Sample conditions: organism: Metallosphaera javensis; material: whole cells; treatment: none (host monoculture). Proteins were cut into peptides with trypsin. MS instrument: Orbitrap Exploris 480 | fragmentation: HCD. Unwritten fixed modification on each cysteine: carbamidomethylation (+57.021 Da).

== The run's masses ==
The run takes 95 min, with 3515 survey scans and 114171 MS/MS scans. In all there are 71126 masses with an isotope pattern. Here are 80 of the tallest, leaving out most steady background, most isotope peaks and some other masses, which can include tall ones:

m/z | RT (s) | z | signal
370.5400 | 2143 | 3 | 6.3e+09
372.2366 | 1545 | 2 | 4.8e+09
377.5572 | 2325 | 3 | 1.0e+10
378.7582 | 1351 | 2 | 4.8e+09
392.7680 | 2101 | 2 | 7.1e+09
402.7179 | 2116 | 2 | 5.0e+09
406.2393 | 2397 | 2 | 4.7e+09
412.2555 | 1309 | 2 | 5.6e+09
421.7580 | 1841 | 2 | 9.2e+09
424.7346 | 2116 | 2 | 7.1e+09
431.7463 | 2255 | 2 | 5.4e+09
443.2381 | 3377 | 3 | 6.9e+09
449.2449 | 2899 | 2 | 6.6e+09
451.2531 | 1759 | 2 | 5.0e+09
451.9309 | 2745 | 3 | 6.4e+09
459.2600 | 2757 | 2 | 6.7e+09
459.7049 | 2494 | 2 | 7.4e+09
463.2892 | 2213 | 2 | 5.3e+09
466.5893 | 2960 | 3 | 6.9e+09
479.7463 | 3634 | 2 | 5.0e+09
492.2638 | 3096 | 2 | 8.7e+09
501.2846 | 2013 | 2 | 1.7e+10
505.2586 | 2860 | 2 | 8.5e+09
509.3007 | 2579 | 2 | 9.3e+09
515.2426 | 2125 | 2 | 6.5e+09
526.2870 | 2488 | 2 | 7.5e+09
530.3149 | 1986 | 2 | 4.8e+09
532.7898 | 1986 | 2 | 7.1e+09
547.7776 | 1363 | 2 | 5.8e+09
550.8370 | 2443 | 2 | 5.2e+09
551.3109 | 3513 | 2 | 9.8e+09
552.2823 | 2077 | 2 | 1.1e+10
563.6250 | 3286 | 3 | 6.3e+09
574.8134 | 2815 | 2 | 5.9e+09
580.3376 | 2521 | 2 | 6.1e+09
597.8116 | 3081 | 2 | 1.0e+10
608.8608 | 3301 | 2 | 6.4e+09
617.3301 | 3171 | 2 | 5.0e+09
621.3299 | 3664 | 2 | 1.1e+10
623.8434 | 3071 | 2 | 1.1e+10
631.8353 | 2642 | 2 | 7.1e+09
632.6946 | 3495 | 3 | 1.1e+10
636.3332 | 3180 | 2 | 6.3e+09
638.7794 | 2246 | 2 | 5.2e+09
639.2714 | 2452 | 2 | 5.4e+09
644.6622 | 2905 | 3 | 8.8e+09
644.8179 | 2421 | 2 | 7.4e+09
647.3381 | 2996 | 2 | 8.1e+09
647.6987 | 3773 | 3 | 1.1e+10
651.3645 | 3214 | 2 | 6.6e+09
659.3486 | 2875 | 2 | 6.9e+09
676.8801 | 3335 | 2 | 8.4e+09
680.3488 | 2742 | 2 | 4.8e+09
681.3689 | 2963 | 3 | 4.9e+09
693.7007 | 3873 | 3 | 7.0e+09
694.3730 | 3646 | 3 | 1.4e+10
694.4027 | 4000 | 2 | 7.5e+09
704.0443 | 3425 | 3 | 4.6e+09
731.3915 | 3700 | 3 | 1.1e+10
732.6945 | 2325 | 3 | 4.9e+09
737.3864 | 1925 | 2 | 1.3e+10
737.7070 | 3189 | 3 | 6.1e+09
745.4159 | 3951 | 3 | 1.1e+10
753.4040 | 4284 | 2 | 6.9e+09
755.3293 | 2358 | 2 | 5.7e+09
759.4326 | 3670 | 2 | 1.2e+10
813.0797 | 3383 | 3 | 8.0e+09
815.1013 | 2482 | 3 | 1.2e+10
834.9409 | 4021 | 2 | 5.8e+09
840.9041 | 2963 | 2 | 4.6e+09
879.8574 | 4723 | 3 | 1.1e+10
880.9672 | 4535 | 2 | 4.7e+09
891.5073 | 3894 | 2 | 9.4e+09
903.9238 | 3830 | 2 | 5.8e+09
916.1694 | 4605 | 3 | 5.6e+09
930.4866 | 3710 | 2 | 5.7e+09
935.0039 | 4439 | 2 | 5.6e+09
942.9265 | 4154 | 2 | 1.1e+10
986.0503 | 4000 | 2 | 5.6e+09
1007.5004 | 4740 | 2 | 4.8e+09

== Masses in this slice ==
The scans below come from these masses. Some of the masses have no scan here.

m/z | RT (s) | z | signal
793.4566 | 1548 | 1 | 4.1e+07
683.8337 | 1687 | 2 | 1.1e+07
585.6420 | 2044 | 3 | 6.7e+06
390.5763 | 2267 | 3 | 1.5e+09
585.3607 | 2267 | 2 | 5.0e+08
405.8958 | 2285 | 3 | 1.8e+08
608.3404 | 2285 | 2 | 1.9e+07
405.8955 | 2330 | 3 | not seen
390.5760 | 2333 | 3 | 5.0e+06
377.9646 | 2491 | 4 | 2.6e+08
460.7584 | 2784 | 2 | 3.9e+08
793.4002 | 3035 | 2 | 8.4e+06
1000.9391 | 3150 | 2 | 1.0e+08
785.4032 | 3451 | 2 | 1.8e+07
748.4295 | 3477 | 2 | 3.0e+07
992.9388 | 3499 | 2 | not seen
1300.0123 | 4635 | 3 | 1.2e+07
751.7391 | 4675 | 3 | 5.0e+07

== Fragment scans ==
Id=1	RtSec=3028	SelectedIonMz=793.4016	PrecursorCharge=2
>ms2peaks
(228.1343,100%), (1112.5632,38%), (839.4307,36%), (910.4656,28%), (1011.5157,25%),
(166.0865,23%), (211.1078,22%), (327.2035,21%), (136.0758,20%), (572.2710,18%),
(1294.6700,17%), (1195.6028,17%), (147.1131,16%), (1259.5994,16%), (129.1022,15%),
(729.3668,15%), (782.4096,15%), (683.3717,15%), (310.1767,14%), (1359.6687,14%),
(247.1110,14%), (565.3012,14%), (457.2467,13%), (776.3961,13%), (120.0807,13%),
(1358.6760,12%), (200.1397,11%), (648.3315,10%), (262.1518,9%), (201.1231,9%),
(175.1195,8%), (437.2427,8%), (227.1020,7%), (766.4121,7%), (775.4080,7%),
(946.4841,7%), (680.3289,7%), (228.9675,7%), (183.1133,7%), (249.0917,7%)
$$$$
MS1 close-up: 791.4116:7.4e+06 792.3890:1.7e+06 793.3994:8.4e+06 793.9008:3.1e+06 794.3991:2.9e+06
Best hit: VQVM[Oxidation]TTAGPIDFYK - 99%
Peaks accounted for:
mz,ion
228.1343,b2
1112.5632,y10
839.4307,y7
910.4656,y8
1011.5157,y9
211.1078,b2-NH3
327.2035,b3
136.0758,imm(Y)
572.2710,y4
1294.6700,y12-CH4SO
1195.6028,y11-CH4SO
147.1131,y1
1259.5994,y11
129.1022,y1-H2O
729.3668,b7-H2O
782.4096,y6
683.3717,b7-CH4SO
310.1767,y2
1359.6687,y12 M+1
247.1110,internal VM[Oxidation]
457.2467,y3
120.0807,imm(F)
1358.6760,y12
200.1397,a2
249.0917,internal M[Oxidation]T

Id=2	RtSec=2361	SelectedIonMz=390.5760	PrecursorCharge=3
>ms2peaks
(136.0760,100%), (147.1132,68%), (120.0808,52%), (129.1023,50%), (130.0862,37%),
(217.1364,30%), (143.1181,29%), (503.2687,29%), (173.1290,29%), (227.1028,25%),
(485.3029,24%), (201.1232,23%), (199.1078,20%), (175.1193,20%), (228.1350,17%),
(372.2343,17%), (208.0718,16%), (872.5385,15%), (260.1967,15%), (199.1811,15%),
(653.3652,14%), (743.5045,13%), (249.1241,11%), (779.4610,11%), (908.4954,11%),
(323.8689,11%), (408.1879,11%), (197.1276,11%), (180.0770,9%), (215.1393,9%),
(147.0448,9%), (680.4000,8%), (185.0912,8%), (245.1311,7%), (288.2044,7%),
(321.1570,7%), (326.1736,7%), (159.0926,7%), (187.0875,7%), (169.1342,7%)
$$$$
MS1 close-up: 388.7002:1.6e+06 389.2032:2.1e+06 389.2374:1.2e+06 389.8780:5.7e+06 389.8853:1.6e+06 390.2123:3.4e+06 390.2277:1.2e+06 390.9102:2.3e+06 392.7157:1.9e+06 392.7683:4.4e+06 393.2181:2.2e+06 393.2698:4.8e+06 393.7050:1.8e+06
Best hit: LSPEVLK[Methyl]ELK - 65%; or LSPEVLKE[Methyl]LK - 20%; or none of these - 15%
Localization is not certain.
Peaks accounted for, assuming the first:
mz,ion
147.1132,y1
129.1023,y1-H2O
130.0862,y1-NH3
173.1290,a2
485.3029,y8^2
201.1232,b2
872.5385,y7
260.1967,y2
743.5045,y6
323.8689,y8^3
326.1736,internal PEV

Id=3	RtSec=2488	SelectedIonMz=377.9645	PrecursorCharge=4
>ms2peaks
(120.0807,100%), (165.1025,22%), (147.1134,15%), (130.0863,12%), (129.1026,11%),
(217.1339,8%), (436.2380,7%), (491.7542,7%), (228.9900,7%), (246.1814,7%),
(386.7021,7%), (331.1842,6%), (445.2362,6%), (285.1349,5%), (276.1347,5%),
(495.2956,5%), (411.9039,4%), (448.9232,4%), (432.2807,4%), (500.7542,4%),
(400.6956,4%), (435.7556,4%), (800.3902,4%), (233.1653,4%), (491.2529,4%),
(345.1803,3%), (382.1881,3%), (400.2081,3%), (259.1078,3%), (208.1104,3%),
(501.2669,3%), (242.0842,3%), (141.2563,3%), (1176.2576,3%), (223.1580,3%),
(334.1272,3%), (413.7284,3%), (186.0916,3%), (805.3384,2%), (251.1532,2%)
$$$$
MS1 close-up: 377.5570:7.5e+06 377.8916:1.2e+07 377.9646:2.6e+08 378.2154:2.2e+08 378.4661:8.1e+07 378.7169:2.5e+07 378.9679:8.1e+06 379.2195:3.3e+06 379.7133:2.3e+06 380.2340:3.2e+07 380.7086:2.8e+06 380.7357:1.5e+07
Best hit: no peptide assigned

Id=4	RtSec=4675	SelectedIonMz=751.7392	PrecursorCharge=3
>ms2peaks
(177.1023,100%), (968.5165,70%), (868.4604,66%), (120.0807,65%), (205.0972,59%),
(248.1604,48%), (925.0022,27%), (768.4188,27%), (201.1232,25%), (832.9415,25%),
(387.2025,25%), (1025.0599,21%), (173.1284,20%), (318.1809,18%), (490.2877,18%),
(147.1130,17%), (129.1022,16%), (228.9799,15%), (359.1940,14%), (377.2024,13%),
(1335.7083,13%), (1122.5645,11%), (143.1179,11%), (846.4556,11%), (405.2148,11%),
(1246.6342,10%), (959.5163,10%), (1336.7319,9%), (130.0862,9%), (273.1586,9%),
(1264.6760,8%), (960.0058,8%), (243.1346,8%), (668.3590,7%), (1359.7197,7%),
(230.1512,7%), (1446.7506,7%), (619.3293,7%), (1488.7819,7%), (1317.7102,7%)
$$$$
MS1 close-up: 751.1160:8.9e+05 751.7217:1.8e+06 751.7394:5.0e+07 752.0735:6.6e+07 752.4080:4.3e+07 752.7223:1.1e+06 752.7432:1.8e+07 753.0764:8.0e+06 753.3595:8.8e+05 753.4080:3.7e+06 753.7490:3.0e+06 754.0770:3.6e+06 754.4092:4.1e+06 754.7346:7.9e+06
Best hit: GFLSIAESIAK[Methyl]EFNLELETK - 90%
Peaks accounted for:
mz,ion
177.1023,a2
968.5165,y17^2
868.4604,y15^2
120.0807,imm(F)
205.0972,b2
248.1604,y2
925.0022,y16^2
768.4188,y13^2
201.1232,internal LS
832.9415,y14^2
387.2025,b4-H2O
1025.0599,y18^2
173.1284,internal LS-CO
318.1809,b3
490.2877,y4
147.1130,y1
129.1022,y1-H2O
359.1940,y3-H2O
377.2024,y3
1335.7083,y11
1122.5645,y9
846.4556,y7
405.2148,b4
959.5163,y17-H2O^2
130.0862,y1-NH3
1264.6760,y10
960.0058,y17-NH3^2
243.1346,internal LE
668.3590,y11^2
230.1512,y2-H2O
619.3293,y5
1317.7102,y11-H2O

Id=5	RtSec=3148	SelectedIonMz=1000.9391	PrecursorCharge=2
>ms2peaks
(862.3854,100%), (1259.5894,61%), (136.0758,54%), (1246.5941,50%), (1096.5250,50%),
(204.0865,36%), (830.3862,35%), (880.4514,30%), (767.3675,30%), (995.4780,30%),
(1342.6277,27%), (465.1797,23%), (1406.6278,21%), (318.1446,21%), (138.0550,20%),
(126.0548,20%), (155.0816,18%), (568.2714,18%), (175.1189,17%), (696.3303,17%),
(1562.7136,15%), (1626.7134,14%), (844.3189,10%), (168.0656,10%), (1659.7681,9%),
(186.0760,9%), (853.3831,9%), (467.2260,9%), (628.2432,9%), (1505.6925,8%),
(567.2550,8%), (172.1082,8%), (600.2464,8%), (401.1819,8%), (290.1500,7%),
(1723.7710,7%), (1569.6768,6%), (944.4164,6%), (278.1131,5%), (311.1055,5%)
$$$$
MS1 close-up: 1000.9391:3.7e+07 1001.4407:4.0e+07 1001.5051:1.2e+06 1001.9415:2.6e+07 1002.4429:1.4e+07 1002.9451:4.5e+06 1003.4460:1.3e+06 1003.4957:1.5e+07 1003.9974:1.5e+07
Best hit: GGYPGYM[Oxidation]YTDLAQTYER - 99%
Peaks accounted for:
mz,ion
862.3854,y14^2
1259.5894,y10
136.0758,imm(Y)
1096.5250,y9
830.3862,y14-CH4SO^2
880.4514,y7
767.3675,y6
995.4780,y8
1342.6277,y11-CH4SO
465.1797,internal PGYM[Oxidation]
1406.6278,y11
318.1446,internal GYP
155.0816,internal PG
568.2714,y4
175.1189,y1
696.3303,y5
1562.7136,y13-CH4SO
1626.7134,y13
1659.7681,y14-CH4SO
853.3831,y14-H2O^2
467.2260,y3
628.2432,internal PGYM[Oxidation]Y
1505.6925,y12-CH4SO
1723.7710,y14
1569.6768,y12
278.1131,b3
311.1055,internal YM[Oxidation]

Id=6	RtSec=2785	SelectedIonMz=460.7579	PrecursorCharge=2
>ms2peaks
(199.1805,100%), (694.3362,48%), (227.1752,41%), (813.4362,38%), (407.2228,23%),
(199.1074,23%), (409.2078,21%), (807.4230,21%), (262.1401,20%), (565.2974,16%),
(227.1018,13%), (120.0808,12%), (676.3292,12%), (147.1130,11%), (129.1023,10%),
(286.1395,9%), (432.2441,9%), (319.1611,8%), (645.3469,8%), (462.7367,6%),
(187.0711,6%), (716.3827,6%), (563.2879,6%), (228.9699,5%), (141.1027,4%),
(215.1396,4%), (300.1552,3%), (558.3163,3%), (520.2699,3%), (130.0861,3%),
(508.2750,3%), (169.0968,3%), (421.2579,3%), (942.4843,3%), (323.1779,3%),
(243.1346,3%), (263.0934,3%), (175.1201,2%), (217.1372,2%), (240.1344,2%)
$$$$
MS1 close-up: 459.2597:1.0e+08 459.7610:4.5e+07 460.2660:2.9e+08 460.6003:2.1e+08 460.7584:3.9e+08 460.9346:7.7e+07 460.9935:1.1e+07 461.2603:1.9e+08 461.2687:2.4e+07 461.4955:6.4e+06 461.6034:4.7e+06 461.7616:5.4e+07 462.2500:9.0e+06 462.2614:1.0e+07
Best hit: LLEGVFDK - 99%
Peaks accounted for:
mz,ion
199.1805,a2
694.3362,y6
227.1752,b2
409.2078,y3
807.4230,y7
262.1401,y2
565.2974,y5
120.0808,imm(F)
676.3292,y6-H2O
147.1130,y1
129.1023,y1-H2O
286.1395,internal EGV
187.0711,internal EG
215.1396,internal LE-CO
300.1552,internal LEG
130.0861,y1-NH3
508.2750,y4
243.1346,internal LE
Further peaks fit a co-eluting peptide: ILIPEPASHFVR, charge 3, m/z 460.27; its peaks: y1 175.1201, y3 421.2579, y4 558.3163, y5 645.3469, y6 716.3827, y7 813.4362, y8 942.4843

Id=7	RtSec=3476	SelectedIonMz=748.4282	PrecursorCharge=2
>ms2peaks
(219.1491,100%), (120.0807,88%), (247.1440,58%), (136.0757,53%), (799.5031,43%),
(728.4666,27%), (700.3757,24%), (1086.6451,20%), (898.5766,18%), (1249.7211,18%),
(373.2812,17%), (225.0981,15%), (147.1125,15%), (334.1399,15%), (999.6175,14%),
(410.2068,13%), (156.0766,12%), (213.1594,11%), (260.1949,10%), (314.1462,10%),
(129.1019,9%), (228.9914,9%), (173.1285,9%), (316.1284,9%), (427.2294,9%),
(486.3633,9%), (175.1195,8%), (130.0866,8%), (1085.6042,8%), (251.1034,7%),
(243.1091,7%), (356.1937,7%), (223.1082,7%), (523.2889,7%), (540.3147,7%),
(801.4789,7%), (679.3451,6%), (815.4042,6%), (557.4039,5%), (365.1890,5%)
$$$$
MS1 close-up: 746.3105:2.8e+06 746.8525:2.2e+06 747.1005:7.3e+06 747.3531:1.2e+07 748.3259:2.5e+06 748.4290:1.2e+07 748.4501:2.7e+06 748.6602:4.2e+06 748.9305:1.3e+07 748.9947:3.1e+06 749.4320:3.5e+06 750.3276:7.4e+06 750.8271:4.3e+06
Best hit: FVYSTVAGNAILIK - 99%
Peaks accounted for:
mz,ion
219.1491,a2
120.0807,imm(F)
247.1440,b2
136.0757,imm(Y)
799.5031,y8
728.4666,y7
1086.6451,y11
898.5766,y9
1249.7211,y12
373.2812,y3
147.1125,y1
999.6175,y10
410.2068,b3
260.1949,y2
314.1462,internal AGNA
129.1019,y1-H2O
486.3633,y4
130.0866,y1-NH3
251.1034,internal YS
243.1091,internal AGN
356.1937,internal GNAI
223.1082,internal YS-CO
679.3451,b6-H2O
557.4039,y5

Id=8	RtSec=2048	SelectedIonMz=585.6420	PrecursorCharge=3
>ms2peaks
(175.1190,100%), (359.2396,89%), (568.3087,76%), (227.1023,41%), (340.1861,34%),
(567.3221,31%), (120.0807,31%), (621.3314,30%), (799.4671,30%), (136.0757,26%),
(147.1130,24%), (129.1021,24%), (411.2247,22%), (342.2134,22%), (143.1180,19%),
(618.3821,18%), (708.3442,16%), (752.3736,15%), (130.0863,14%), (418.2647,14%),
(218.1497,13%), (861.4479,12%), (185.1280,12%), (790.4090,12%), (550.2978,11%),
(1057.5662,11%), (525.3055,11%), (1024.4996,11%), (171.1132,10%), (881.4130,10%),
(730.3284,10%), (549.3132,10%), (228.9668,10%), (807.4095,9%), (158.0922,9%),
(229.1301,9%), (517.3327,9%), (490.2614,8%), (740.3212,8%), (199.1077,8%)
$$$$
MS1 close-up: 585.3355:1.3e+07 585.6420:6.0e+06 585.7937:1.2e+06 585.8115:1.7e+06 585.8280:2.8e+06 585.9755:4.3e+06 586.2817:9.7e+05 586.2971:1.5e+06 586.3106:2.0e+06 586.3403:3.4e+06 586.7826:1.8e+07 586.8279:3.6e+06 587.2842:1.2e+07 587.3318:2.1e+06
Best hit: VAIHEAMEQQTVSIAK - 99%
Peaks accounted for:
mz,ion
621.3314,b6
147.1130,y1
129.1021,y1-H2O
143.1180,a2
618.3821,y6
752.3736,b7
130.0863,y1-NH3
418.2647,y4
218.1497,y2
550.2978,b5
171.1132,b2
881.4130,b8
517.3327,y5

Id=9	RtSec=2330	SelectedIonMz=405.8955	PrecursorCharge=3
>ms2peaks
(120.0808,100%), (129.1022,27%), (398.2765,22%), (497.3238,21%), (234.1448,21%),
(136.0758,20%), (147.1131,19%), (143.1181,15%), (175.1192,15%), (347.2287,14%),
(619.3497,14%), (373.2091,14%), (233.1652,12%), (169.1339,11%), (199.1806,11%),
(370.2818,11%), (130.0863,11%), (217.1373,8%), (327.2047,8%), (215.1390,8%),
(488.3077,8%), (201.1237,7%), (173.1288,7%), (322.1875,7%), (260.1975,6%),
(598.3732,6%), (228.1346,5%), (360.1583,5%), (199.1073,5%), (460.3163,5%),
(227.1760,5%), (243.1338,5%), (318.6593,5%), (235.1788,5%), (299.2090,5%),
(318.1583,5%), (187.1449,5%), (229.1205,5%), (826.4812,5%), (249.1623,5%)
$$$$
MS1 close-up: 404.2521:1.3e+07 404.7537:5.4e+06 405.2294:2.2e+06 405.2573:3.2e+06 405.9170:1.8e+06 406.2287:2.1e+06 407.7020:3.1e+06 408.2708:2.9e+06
Best hit: FLEDLTPKPR - 90%
Peaks accounted for:
mz,ion
120.0808,imm(F)
497.3238,y4
175.1192,y1
347.2287,y6-H2O^2
233.1652,a2
327.2047,internal TPK
598.3732,y5
826.4812,y7
249.1623,y4^2

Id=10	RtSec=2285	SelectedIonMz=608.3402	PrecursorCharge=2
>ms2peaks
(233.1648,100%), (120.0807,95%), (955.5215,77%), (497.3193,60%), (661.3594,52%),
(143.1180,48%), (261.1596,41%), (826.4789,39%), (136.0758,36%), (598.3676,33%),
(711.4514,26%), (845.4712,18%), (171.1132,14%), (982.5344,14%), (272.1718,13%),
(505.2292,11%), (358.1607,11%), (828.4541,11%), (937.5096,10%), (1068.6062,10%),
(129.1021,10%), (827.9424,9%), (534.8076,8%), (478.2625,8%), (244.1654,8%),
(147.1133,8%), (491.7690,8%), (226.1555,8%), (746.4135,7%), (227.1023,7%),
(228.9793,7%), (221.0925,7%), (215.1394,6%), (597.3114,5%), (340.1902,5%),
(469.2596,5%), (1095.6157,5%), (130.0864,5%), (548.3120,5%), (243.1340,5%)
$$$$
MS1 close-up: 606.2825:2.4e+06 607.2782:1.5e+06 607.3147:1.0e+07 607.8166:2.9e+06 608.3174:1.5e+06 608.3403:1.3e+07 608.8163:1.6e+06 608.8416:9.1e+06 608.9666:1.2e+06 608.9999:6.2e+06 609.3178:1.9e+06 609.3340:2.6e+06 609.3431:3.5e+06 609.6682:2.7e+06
Same neutral mass as scan 9, at another charge. Shared peaks include scan 9's y4, y5 and y7.
Best hit: FLEDLTPKPR - 99%
Peaks accounted for:
mz,ion
233.1648,a2
120.0807,imm(F)
955.5215,y8
497.3193,y4
261.1596,b2
826.4789,y7
598.3676,y5
711.4514,y6
272.1718,y2
505.2292,b4
358.1607,internal LED
937.5096,y8-H2O
1068.6062,y9
534.8076,y9^2
478.2625,y8^2
226.1555,internal PK
215.1394,internal LT
469.2596,y8-H2O^2
243.1340,internal LE

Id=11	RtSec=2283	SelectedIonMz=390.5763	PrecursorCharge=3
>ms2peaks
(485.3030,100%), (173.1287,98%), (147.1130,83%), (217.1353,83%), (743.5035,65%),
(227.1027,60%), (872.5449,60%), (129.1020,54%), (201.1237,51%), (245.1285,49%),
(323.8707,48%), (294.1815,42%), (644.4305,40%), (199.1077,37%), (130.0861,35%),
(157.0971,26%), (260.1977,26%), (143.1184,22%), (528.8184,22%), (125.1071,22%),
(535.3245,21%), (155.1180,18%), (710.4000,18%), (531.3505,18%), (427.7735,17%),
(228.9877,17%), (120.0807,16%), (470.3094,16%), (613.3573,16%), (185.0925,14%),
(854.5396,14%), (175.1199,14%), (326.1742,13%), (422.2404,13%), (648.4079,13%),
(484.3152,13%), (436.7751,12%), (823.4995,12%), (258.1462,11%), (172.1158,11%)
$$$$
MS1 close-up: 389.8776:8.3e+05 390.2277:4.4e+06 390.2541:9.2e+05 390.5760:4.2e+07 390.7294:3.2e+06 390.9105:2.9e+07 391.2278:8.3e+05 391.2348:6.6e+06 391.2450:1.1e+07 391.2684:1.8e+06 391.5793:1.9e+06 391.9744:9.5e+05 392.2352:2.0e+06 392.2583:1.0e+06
Best hit: LSPEVLK[Methyl]ELK - 65%; or LSPEVLKE[Methyl]LK - 20%
Localization is not certain.
Peaks accounted for, assuming the first:
mz,ion
485.3030,y8^2
173.1287,a2
147.1130,y1
743.5035,y6
227.1027,internal PE
872.5449,y7
129.1020,y1-H2O
201.1237,b2
323.8707,y8^3
644.4305,y5
199.1077,internal PE-CO
130.0861,y1-NH3
157.0971,internal SP-CO
260.1977,y2
528.8184,y9^2
531.3505,y4
427.7735,y7-H2O^2
185.0925,internal SP
854.5396,y7-H2O
326.1742,internal PEV
484.3152,internal EVLK[Methyl]
436.7751,y7^2

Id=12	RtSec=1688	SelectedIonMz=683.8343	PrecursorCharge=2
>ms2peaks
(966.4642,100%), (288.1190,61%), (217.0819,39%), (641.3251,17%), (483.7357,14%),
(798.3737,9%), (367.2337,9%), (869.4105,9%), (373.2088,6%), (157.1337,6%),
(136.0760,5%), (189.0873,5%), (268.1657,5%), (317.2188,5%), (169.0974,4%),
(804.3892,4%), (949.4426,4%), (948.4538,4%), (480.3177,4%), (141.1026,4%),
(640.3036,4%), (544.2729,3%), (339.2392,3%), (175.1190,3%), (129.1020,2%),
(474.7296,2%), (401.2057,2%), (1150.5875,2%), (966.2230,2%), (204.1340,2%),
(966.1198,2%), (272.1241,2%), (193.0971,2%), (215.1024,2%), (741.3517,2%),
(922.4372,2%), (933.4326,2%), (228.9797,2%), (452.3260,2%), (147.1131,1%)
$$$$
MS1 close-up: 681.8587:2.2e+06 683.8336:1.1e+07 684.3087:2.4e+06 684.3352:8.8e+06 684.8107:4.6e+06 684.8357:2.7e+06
Best hit: SEAIPAGTGTYGSR - 99%
Peaks accounted for:
mz,ion
966.4642,y10
288.1190,b3
217.0819,b2
483.7357,y10^2
798.3737,y8
869.4105,y9
373.2088,a4
136.0760,imm(Y)
189.0873,a2
169.0974,internal PA
949.4426,y10-NH3
948.4538,y10-H2O
141.1026,internal PA-CO
640.3036,y6
175.1190,y1
474.7296,y10-H2O^2
401.2057,b4
1150.5875,y12
741.3517,y7

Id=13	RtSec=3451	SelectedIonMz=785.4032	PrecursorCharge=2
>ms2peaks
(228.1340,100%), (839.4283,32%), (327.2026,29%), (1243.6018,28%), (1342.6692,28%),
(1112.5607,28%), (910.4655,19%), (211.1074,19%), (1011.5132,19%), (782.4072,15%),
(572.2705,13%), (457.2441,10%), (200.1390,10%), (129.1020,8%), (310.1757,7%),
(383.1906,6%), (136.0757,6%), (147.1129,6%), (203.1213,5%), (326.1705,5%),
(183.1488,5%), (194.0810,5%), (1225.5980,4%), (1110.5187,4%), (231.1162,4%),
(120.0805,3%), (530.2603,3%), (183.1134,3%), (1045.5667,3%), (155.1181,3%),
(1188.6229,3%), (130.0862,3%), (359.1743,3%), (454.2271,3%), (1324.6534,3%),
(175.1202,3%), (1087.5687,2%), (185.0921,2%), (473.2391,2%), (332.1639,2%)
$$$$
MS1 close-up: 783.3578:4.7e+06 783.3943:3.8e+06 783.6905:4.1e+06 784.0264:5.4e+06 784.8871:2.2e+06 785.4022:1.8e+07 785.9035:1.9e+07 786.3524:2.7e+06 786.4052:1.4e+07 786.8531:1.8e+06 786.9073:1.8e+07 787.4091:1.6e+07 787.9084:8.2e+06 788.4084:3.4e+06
Against scan 1, this peptide measures about 16.00 Da lighter. Shared peaks include that scan's y2, y3, y4, y6, y7, y8, y9 and y10. Shifted by that mass: scan 1's y11 to 1243.6018, y12 to 1342.6692.
Best hit: VQVMTTAGPIDFYK - 99%
Peaks accounted for:
mz,ion
228.1340,b2
839.4283,y7
327.2026,b3
1243.6018,y11
1342.6692,y12
1112.5607,y10
910.4655,y8
211.1074,b2-NH3
1011.5132,y9
782.4072,y6
572.2705,y4
457.2441,y3
200.1390,a2
129.1020,y1-H2O
310.1757,y2
383.1906,internal GPID
136.0757,imm(Y)
147.1129,y1
203.1213,internal VM-CO
326.1705,internal PID
1225.5980,y11-H2O
231.1162,internal VM
120.0805,imm(F)
130.0862,y1-NH3
359.1743,internal QVM
1324.6534,y12-H2O
473.2391,internal PIDF
332.1639,internal VMT

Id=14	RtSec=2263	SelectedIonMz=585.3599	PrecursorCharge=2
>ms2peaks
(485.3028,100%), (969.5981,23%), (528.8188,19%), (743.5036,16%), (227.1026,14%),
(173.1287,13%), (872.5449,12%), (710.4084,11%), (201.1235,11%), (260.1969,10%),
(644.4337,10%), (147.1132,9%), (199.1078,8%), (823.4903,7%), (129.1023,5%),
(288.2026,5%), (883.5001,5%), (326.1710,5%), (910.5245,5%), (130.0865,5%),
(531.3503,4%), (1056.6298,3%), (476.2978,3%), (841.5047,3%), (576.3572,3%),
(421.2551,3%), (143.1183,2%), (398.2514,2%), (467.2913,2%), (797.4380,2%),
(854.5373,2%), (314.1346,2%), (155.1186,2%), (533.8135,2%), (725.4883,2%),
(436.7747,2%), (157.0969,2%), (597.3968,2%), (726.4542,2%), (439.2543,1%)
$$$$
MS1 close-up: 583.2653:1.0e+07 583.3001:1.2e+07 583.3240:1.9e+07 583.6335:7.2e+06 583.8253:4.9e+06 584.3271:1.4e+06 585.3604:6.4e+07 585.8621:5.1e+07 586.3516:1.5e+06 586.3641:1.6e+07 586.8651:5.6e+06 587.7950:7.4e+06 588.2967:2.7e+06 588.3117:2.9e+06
Best hit: LSPEVLK[Methyl]ELK - 65%; or LSPEVLKE[Methyl]LK - 20%
Localization is not certain.
Peaks accounted for, assuming the first:
mz,ion
485.3028,y8^2
969.5981,y8
528.8188,y9^2
743.5036,y6
227.1026,internal PE
173.1287,a2
872.5449,y7
710.4084,internal PEVLK[Methyl]E
201.1235,b2
260.1969,y2
644.4337,y5
147.1132,y1
199.1078,internal PE-CO
129.1023,y1-H2O
326.1710,internal PEV
910.5245,b8
130.0865,y1-NH3
531.3503,y4
1056.6298,y9
476.2978,y8-H2O^2
576.3572,precursor-H2O^2
854.5373,y7-H2O
314.1346,internal SPE
725.4883,y6-H2O
436.7747,y7^2
439.2543,internal PEVL

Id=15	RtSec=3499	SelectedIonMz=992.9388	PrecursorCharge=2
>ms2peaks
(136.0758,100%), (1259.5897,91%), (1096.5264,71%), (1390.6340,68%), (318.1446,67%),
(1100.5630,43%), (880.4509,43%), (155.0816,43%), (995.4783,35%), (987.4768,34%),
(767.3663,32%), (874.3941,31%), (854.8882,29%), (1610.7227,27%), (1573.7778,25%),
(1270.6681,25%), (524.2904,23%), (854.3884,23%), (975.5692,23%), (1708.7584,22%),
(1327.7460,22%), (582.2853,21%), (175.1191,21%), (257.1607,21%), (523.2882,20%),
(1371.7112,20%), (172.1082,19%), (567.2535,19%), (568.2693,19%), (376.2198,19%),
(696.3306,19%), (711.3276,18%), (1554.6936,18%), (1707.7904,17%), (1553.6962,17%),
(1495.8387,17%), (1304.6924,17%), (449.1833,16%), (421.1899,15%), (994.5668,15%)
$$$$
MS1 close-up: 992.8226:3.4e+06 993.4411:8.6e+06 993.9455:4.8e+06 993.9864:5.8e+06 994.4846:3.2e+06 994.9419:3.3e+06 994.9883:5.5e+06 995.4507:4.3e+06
Relative to scan 5, this peptide measures about 16.00 Da lighter. The peaks in common include scan 5's y1, y4, y5, y6, y7, y8, y9 and y10. Shifted by that mass, divided by the ion's charge: that scan's y11 to 1390.6340, y12 to 1553.6962, y13 to 1610.7227, y14^2 to 854.3884.
Best hit: GGYPGYMYTDLAQTYER - 99%
Peaks accounted for:
mz,ion
136.0758,imm(Y)
1259.5897,y10
1096.5264,y9
1390.6340,y11
318.1446,internal GYP
880.4509,y7
155.0816,internal PG
995.4783,y8
767.3663,y6
854.8882,y14^2 M+1
1610.7227,y13
854.3884,y14^2
175.1191,y1
568.2693,y4
696.3306,y5
1554.6936,y12 M+1
1553.6962,y12
449.1833,internal PGYM

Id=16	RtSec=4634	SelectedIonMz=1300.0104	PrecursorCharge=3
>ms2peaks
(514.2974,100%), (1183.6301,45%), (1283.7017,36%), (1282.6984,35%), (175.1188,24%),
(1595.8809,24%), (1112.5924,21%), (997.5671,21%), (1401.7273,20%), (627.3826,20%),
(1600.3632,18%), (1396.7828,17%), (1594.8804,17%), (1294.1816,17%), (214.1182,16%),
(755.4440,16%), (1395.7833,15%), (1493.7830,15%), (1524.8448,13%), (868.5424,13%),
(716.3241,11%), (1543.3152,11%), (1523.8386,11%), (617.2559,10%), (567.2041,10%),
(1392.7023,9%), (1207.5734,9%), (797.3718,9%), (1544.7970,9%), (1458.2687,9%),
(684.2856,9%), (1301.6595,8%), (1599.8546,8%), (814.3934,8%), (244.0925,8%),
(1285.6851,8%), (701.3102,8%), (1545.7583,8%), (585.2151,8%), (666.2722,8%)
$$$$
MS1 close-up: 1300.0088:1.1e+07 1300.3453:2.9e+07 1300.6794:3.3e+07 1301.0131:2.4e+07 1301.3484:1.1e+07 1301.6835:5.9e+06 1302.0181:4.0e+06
Best hit: VNEDGSVIVAIGGTPHGQGTETAIAQLVADELQIPIER - 90%
Peaks accounted for:
mz,ion
514.2974,y4
1183.6301,y10
1283.7017,y11 M+1
1282.6984,y11
175.1188,y1
1595.8809,y14 M+1
1112.5924,y9
997.5671,y8
627.3826,y5
1396.7828,y12 M+1
1594.8804,y14
214.1182,b2
755.4440,y6
1395.7833,y12
1524.8448,y13 M+1
1523.8386,y13
1392.7023,b15-NH3
797.3718,b8-NH3
684.2856,b7-NH3
814.3934,b8
244.0925,internal NE
701.3102,b7
585.2151,b6-NH3

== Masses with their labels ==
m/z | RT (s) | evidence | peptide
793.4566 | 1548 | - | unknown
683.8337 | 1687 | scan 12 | SEAIPAGTGTYGSR
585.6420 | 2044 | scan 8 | VAIHEAMEQQTVSIAK
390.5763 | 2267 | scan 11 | LSPEVLK[Methyl]ELK (site uncertain)
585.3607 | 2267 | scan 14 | LSPEVLK[Methyl]ELK (site uncertain)
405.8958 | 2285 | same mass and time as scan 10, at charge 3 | FLEDLTPKPR
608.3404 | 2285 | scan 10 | FLEDLTPKPR
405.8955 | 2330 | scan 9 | FLEDLTPKPR
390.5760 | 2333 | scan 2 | LSPEVLK[Methyl]ELK (site uncertain)
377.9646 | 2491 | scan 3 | unknown
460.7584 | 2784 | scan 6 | LLEGVFDK
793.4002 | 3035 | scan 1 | VQVM[Oxidation]TTAGPIDFYK
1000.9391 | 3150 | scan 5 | GGYPGYM[Oxidation]YTDLAQTYER
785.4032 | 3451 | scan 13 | VQVMTTAGPIDFYK
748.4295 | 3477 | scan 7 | FVYSTVAGNAILIK
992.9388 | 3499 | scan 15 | GGYPGYMYTDLAQTYER
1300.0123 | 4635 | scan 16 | VNEDGSVIVAIGGTPHGQGTETAIAQLVADELQIPIER
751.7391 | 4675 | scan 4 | GFLSIAESIAK[Methyl]EFNLELETK